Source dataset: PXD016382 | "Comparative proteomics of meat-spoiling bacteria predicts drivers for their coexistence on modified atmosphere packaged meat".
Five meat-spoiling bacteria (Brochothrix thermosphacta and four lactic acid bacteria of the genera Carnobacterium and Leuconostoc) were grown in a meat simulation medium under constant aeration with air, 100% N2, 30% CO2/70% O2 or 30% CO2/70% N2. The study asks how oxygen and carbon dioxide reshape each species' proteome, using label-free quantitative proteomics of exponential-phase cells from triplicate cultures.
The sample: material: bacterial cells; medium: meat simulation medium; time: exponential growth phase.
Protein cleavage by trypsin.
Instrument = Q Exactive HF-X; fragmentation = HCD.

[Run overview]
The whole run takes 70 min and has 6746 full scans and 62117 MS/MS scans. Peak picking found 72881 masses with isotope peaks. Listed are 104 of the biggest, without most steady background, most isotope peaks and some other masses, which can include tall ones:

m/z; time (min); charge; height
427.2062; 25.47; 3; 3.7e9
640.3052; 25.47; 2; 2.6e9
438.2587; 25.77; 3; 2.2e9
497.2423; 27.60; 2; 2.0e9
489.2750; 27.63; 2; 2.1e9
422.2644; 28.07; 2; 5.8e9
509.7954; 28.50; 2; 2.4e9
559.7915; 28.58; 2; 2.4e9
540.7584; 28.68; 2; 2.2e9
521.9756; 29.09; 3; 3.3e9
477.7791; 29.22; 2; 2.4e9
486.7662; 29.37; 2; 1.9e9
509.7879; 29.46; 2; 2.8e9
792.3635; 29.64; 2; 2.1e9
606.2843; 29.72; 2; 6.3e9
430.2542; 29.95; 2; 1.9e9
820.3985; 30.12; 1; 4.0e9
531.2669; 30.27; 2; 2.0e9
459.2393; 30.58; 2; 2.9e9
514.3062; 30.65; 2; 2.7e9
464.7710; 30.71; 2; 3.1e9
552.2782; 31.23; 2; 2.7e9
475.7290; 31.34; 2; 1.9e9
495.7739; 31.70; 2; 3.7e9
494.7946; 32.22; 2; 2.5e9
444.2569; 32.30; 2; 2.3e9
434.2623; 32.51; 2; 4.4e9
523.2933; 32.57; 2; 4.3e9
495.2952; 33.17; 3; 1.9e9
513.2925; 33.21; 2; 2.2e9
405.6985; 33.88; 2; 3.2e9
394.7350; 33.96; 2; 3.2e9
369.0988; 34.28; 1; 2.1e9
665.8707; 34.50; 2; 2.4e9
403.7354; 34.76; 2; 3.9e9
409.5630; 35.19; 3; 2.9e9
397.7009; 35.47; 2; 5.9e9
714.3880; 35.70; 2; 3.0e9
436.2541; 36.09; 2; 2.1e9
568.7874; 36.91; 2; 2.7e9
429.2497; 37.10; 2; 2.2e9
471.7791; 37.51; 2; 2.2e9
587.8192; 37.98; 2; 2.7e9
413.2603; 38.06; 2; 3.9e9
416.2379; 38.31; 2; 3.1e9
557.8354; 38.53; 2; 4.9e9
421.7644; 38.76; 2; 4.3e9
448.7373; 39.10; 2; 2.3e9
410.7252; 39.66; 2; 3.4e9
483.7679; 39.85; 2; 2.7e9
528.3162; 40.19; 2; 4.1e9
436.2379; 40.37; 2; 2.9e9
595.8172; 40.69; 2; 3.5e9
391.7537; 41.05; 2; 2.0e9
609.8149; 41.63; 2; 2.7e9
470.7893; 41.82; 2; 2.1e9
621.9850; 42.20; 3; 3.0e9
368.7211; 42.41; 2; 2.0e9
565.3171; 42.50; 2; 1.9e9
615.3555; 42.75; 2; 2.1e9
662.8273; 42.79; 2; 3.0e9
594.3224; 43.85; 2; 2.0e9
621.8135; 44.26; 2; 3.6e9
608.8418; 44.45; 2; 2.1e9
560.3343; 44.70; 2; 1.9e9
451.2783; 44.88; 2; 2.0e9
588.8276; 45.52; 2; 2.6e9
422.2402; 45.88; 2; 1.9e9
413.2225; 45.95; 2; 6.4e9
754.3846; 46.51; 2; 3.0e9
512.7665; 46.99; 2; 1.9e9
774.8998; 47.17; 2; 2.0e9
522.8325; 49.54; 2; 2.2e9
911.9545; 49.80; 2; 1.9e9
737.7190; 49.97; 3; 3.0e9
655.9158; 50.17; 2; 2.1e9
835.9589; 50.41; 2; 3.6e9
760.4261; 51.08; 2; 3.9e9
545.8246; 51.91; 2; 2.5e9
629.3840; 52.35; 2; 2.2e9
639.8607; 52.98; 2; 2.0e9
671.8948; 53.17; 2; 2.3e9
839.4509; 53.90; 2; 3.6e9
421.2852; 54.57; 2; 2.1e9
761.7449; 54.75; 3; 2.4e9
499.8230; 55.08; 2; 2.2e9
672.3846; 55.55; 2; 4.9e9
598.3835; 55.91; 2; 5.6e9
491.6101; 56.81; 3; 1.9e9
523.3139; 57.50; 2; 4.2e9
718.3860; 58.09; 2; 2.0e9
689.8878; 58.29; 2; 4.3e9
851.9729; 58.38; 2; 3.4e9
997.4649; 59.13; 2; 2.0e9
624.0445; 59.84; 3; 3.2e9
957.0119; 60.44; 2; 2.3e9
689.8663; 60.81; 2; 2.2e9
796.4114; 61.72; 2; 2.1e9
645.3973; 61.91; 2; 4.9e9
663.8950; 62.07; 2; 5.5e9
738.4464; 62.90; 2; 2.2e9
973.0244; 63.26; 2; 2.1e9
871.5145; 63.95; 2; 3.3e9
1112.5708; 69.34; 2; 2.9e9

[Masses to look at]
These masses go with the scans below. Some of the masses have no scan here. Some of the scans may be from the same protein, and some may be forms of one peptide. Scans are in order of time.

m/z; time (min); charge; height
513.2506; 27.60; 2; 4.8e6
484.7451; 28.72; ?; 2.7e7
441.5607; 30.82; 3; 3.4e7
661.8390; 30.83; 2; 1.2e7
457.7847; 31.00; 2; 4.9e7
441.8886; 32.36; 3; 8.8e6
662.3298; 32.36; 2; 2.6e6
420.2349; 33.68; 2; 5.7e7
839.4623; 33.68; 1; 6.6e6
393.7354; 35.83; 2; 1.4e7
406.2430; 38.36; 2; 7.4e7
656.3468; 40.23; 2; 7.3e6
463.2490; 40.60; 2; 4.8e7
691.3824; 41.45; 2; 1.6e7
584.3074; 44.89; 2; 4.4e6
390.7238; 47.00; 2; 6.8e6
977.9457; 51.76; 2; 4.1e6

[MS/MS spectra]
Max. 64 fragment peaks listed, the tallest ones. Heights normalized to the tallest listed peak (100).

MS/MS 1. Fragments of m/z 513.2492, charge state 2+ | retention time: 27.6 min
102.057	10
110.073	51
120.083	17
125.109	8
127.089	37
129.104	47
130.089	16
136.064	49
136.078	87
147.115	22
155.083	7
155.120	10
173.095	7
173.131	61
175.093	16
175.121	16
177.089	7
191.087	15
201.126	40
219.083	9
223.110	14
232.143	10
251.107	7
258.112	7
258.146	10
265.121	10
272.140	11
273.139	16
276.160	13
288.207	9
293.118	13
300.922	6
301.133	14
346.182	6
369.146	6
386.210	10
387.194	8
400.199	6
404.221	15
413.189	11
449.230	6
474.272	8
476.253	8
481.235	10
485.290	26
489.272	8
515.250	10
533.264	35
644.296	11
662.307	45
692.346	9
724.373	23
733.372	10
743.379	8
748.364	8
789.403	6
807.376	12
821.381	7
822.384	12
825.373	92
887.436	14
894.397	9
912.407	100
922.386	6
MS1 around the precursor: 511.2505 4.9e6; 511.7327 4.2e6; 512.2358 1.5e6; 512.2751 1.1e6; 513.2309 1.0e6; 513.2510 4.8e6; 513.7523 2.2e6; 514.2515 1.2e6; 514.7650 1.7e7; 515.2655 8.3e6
Best candidate: LSYEEQEK
Certainty: 0.99
Also possible: none
Interpreted peaks:
- 102.06: imm(E)
- 129.10: y1-H2O
- 130.09: y1-NH3
- 136.08: imm(Y)
- 147.12: y1
- 173.13: a2
- 201.13: b2
- 223.11: internal-SY-CO
- 251.11: internal-SY
- 258.11: internal-EQ
- 258.15: y2-H2O
- 265.12: internal-YE-CO
- 276.16: y2
- 293.12: internal-YE
- 346.18: b3-H2O
- 386.21: y3-H2O
- 387.19: y3-NH3
- 404.22: y3
- 413.19: y6(2+)
- 515.25: y4-H2O
- 533.26: y4
- 644.30: y5-H2O
- 662.31: y5
- 825.37: y6
- 894.40: y7-H2O
- 912.41: y7

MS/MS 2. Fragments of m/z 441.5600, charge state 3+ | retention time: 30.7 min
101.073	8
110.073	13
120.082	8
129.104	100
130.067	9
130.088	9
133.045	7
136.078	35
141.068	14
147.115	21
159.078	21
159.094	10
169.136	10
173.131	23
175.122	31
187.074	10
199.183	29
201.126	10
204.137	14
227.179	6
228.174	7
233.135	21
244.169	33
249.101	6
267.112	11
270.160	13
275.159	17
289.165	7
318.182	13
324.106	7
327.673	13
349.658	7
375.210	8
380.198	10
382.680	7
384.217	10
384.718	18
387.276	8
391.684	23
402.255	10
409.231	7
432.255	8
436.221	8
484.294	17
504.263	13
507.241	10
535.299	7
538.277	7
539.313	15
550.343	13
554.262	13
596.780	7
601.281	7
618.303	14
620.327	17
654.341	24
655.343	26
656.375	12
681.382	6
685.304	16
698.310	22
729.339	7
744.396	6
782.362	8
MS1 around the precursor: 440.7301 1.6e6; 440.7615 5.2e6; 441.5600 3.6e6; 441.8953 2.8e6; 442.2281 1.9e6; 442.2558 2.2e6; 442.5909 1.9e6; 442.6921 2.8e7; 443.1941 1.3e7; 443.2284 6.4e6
Best candidate: LKDGYQNWNGK
Certainty: 0.99
Also possible: none
Interpreted peaks:
- 101.07: imm(Q)
- 129.10: y1-H2O
- 130.09: y1-NH3
- 136.08: imm(Y)
- 147.12: y1
- 159.09: imm(W)
- 204.14: y2
- 318.18: y3
- 504.26: y4
- 596.78: y10-NH3(2+)
- 601.28: y5-NH3
- 618.30: y5
- 729.34: y6-NH3

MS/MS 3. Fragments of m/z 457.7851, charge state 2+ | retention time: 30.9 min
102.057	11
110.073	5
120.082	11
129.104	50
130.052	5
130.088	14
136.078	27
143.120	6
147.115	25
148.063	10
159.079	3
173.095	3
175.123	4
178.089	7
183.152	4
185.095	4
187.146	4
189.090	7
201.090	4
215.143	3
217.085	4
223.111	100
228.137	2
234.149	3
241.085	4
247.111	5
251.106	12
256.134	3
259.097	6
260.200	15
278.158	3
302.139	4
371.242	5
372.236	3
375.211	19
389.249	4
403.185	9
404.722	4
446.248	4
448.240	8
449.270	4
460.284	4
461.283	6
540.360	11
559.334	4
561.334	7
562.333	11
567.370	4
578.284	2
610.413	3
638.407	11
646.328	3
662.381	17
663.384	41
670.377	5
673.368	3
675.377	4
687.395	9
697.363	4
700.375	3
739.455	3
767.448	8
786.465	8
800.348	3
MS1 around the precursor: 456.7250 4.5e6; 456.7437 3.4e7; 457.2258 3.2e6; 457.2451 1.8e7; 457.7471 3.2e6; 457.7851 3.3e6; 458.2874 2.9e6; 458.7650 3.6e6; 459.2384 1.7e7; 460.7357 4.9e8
Best candidate: KVQLAPMK
Certainty: 0.99
Also possible: none
Interpreted peaks:
- 129.10: y1-H2O
- 130.09: y1-NH3
- 147.12: y1
- 278.16: y2
- 375.21: y3
- 446.25: y4
- 449.27: parent-NH3(2+)
- 540.36: b5
- 559.33: y5
- 687.40: y6
- 786.47: y7

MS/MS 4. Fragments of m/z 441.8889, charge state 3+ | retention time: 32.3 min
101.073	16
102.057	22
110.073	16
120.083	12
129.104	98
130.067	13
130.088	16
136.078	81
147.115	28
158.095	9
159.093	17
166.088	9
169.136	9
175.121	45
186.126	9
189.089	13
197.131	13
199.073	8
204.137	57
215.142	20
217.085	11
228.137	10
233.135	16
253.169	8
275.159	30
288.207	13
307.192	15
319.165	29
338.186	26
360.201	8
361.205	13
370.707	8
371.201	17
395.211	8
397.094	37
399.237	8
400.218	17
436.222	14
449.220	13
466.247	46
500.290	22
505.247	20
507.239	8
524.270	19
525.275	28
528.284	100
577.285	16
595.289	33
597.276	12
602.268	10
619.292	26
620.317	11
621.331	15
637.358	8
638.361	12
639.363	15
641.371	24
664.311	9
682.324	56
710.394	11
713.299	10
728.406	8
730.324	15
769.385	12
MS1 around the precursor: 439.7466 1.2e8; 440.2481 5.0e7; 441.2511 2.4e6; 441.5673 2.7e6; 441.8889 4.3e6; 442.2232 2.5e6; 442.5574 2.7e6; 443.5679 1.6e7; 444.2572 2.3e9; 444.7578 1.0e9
Relative to scan 2, this peptide measures about 0.99 Da heavier. Shared peaks include scan 2's y1 and y2. Moved by the same mass: scan 2's y3 to 319.17, y4 to 505.25, y5 to 619.29.
Best candidate: LKDGYQNWN(+0.98)GK
Certainty: 0.99
Also possible: none
Interpreted peaks:
- 101.07: imm(Q)
- 129.10: y1-H2O
- 130.09: y1-NH3
- 136.08: imm(Y)
- 147.12: y1
- 159.09: imm(W)
- 186.13: y2-H2O
- 204.14: y2
- 319.17: y3
- 505.25: y4
- 597.28: y10-NH3(2+)
- 602.27: y5-NH3
- 619.29: y5
- 730.32: y6-NH3

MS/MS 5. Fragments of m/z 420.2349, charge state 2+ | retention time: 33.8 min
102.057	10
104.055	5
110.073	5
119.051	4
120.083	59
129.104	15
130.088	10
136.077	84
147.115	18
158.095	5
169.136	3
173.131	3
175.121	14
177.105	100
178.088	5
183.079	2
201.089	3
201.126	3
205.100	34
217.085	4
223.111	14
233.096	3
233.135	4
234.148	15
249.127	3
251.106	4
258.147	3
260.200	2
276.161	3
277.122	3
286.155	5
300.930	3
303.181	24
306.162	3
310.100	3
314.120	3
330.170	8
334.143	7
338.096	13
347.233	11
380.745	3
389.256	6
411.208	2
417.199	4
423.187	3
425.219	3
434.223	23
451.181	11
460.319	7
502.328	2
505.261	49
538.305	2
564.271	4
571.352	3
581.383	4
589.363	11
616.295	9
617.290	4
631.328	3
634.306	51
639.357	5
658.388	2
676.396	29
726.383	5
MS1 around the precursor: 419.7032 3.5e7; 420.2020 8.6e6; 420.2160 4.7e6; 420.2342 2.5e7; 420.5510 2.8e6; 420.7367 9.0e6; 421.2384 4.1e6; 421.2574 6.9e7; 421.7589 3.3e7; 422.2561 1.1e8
Best candidate: YSEILSK
Certainty: 0.99
Also possible: none
Interpreted peaks:
- 102.06: imm(E)
- 129.10: y1-H2O
- 130.09: y1-NH3
- 136.08: imm(Y)
- 147.12: y1
- 223.11: a2
- 233.10: b2-H2O
- 234.15: y2
- 251.11: b2
- 330.17: internal-SEI
- 347.23: y3
- 460.32: y4
- 571.35: y5-H2O
- 589.36: y5
- 658.39: y6-H2O
- 676.40: y6
Probable second peptide in the scan: GFEAMGAR (2+), giving y1 175.12, b2 205.10, y3 303.18, b3 334.14, y4 434.22, y5 505.26, y6 634.31

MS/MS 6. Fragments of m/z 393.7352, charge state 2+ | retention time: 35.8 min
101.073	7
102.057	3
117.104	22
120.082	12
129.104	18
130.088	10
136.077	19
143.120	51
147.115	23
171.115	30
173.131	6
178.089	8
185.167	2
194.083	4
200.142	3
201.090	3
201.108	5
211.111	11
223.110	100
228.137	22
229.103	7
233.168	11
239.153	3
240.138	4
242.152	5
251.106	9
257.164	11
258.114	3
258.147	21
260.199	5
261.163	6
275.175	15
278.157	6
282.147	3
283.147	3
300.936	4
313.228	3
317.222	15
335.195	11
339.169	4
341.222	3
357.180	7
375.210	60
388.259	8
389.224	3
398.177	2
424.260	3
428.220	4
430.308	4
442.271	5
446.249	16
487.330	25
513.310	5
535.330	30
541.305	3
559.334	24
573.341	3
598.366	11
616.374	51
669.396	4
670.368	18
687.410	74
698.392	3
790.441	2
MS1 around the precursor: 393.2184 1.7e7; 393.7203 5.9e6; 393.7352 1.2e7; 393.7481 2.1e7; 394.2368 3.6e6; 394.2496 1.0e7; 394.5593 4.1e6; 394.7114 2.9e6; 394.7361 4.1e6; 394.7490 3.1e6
Relative to scan 3, this peptide measures about 128.10 Da lighter. Shared peaks include that scan's y1, y2, y3, y4 and y5.
Best candidate: VQLAPMK
Certainty: 0.99
Also possible: none
Interpreted peaks:
- 101.07: imm(Q)
- 129.10: y1-H2O
- 130.09: y1-NH3
- 147.12: y1
- 200.14: a2
- 211.11: b2-NH3
- 228.14: b2
- 278.16: y2
- 313.23: a3
- 341.22: b3
- 375.21: y3
- 446.25: y4
- 559.33: y5
- 670.37: y6-NH3
Probable second peptide in the scan: VAEGLGIK (2+), giving b2 171.12, y2 260.20, y3 317.22, b4 357.18, y4 430.31, y5 487.33, y6 616.37, y7 687.41

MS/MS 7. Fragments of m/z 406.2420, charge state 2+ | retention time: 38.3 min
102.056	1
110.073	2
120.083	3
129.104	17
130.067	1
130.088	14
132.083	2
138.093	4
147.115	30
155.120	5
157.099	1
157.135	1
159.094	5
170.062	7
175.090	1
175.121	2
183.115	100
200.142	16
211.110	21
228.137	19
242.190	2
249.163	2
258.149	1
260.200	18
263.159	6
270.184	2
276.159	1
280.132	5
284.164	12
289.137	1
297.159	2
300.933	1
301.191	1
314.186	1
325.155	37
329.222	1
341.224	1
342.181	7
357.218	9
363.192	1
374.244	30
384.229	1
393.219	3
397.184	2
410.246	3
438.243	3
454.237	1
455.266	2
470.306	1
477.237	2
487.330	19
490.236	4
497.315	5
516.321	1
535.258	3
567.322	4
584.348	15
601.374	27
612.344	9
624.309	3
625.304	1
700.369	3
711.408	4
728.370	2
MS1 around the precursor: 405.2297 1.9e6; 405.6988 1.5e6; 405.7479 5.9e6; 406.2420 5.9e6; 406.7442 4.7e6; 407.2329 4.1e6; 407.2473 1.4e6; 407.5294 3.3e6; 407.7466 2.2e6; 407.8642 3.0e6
Best candidate: not identified

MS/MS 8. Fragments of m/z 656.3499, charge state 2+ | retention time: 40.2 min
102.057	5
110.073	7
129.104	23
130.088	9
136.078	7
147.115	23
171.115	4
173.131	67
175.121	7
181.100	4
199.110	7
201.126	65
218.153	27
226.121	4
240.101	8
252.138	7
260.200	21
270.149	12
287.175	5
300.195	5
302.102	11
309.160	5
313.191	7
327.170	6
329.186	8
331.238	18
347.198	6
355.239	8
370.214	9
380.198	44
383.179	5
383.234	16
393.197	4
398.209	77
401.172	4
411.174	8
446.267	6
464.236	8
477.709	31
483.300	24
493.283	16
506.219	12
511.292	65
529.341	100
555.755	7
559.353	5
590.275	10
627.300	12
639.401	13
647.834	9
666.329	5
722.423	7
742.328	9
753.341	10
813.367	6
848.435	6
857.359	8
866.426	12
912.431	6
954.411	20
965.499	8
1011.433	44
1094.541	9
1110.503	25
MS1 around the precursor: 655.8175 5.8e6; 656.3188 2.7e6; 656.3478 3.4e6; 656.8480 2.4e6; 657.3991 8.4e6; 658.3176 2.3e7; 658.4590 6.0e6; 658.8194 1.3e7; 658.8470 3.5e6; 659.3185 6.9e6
Best candidate: YM(+15.99)TRQGVLEAK
Certainty: 0.60
Also possible: another sequence or form (confidence 0.40)
Interpreted peaks:
- 102.06: imm(E)
- 129.10: y1-H2O
- 130.09: y1-NH3
- 136.08: imm(Y)
- 147.12: y1
- 201.13: y2-NH3
- 218.15: y2
- 329.19: y3-H2O
- 347.20: y3
- 559.35: y5
- 647.83: parent-NH3(2+)
- 753.34: b6
- 965.50: b8
- 1094.54: b9
Probable second peptide in the scan: DGEVVM(+15.99)FENTR (2+), giving y1 175.12, b3 302.10, b4 401.17, y5 666.33, y6 813.37, y7 912.43

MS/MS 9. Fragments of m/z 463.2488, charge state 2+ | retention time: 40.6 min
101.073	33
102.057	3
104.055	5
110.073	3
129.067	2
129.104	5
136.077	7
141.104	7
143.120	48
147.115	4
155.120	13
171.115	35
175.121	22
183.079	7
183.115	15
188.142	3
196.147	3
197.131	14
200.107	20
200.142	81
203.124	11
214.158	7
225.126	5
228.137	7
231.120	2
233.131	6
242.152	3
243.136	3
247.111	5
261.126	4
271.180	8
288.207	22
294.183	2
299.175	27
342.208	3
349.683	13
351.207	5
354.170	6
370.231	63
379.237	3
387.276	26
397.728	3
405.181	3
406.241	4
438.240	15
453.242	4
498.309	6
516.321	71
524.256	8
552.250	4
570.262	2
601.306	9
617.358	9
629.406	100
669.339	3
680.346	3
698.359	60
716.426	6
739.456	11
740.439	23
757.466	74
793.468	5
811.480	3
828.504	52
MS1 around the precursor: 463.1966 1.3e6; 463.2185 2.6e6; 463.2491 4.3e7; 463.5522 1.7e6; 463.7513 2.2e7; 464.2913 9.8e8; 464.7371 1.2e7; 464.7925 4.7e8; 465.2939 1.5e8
Best candidate: NIPYSGFK
Certainty: 0.99
Also possible: none
Interpreted peaks:
- 129.10: y1-H2O
- 136.08: imm(Y)
- 147.12: y1
- 200.14: a2
- 228.14: b2
- 294.18: y2
- 349.68: y6(2+)
- 351.21: y3
- 438.24: y4
- 601.31: y5
- 680.35: y6-H2O
- 698.36: y6

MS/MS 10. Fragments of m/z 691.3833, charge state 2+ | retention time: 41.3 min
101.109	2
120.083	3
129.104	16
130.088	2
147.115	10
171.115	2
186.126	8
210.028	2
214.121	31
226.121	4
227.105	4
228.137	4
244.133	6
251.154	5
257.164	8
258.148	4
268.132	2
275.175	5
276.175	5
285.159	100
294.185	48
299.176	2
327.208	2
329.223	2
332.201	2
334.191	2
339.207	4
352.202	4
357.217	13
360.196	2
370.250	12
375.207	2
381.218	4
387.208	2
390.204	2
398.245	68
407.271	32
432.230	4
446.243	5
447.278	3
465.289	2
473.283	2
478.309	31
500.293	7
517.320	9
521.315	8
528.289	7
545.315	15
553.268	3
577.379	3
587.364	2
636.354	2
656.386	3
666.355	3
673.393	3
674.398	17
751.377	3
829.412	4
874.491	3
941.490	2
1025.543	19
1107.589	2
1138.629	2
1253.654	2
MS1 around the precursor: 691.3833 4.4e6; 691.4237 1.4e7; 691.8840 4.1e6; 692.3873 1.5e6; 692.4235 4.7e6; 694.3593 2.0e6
Best candidate: KDIPVYLYDQK
Certainty: 0.99
Also possible: none
Interpreted peaks:
- 101.11: a1
- 129.10: y1-H2O
- 130.09: y1-NH3
- 147.12: y1
- 226.12: b2-H2O
- 227.11: b2-NH3
- 244.13: b2
- 257.16: y2-H2O
- 258.15: y2-NH3
- 275.18: y2
- 329.22: a3
- 339.21: b3-H2O
- 357.22: b3
- 390.20: y3
- 553.27: y4
- 666.36: y5
- 829.41: y6
- 1025.54: y8
- 1107.59: b9
- 1138.63: y9
- 1253.65: y10

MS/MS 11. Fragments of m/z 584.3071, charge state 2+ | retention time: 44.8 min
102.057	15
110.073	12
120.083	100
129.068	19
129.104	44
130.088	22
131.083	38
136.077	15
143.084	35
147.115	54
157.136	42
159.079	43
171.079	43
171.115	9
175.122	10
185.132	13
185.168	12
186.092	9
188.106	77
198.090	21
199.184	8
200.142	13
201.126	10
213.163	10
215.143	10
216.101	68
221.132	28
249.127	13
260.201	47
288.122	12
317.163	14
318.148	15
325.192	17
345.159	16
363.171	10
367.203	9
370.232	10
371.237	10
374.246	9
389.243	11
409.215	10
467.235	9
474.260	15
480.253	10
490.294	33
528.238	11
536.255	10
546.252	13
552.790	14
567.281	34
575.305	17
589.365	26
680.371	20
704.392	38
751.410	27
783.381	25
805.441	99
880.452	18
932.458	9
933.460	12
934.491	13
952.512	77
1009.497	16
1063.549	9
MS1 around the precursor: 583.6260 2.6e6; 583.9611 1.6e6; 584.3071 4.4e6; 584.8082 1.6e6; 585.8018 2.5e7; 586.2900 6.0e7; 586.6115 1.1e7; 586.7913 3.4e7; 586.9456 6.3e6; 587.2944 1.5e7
Best candidate: NTFTDVTEIK
Certainty: 0.99
Also possible: none
Interpreted peaks:
- 102.06: imm(E)
- 120.08: imm(F)
- 129.10: y1-H2O
- 130.09: y1-NH3
- 147.12: y1
- 188.11: a2
- 198.09: b2-H2O
- 201.13: internal-VT
- 216.10: b2
- 221.13: internal-TF-CO
- 249.13: internal-TF
- 260.20: y2
- 345.16: b3-H2O
- 363.17: b3
- 371.24: y3-H2O
- 389.24: y3
- 490.29: y4
- 575.31: parent-H2O(2+)
- 589.37: y5
- 704.39: y6
- 805.44: y7
- 952.51: y8

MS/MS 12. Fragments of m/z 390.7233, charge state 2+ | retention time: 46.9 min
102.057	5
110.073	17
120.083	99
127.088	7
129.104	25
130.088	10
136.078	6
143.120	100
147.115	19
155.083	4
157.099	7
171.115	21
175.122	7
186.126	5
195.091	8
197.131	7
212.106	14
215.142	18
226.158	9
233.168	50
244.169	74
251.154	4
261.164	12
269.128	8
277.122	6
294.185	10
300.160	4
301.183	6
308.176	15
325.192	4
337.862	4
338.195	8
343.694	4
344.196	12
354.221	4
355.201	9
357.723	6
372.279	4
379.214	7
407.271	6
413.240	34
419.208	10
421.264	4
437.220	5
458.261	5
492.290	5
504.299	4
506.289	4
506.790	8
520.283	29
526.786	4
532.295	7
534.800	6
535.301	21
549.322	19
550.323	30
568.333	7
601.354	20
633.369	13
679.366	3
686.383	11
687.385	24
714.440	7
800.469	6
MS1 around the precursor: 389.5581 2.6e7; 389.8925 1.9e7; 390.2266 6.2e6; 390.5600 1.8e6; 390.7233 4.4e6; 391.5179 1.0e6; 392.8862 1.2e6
Best candidate: no reliable match

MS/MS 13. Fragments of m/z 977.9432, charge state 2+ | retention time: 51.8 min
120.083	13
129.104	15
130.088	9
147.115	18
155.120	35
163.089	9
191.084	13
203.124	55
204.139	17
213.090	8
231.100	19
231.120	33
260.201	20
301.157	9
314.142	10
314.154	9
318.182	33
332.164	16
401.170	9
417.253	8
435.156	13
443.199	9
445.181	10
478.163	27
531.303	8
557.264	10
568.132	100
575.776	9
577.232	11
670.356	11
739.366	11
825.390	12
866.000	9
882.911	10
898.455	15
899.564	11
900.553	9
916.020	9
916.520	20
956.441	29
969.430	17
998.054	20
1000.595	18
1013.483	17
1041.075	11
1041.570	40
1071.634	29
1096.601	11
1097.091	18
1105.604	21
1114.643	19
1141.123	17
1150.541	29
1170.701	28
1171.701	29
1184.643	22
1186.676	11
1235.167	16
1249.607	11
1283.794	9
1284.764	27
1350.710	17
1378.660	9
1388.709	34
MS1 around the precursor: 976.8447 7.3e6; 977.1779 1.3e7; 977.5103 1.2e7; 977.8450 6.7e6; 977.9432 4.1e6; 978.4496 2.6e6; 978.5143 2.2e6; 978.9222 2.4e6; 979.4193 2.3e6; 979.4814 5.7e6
Best candidate: no reliable match

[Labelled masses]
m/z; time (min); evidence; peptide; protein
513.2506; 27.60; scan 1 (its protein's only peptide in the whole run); LSYEEQEK; AraC family transcriptional regulator (A0AAW8RC15) (rests on one peptide)
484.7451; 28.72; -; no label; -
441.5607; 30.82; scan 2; LKDGYQNWNGK; Sulfurtransferase (A0A7Z8CWI6)
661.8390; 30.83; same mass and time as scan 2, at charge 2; LKDGYQNWNGK; Sulfurtransferase (A0A7Z8CWI6)
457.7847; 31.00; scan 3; KVQLAPMK; Uncharacterized protein (A0AAW8R6G4)
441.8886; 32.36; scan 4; LKDGYQNWN(+0.98)GK; Sulfurtransferase (A0A7Z8CWI6)
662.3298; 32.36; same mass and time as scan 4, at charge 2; LKDGYQNWN(+0.98)GK; Sulfurtransferase (A0A7Z8CWI6)
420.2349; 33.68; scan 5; YSEILSK; DUF1027 domain-containing protein (A0A5F0N1V3)
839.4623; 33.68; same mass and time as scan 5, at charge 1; YSEILSK; DUF1027 domain-containing protein (A0A5F0N1V3)
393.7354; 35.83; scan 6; VQLAPMK; Uncharacterized protein (A0AAW8R6G4)
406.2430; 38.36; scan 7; no label; -
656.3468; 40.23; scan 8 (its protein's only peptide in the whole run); YM(+15.99)TRQGVLEAK (uncertain); mobL, if the peptide is right (rests on one peptide)
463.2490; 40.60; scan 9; NIPYSGFK; Sulfurtransferase (A0A7Z8CWI6)
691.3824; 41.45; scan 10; KDIPVYLYDQK; Sulfurtransferase (A0A7Z8CWI6)
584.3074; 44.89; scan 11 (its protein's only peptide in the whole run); NTFTDVTEIK; DUF1433 domain-containing protein (A0A7Z8D0X6) (rests on one peptide)
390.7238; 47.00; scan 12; no label; -
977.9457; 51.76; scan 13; no label; -

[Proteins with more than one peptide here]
- Scans 2, 4, 9 and 10: 3 peptides of Sulfurtransferase (CKN69_12245, A0A7Z8CWI6). These scans cover residues 69-76, 84-94 and 116-126 of its 130 residues.
- Scans 3 and 6: 2 peptides of Uncharacterized protein (MX635_03225, A0AAW8R6G4). These scans cover residues 48-55 of its 55 residues.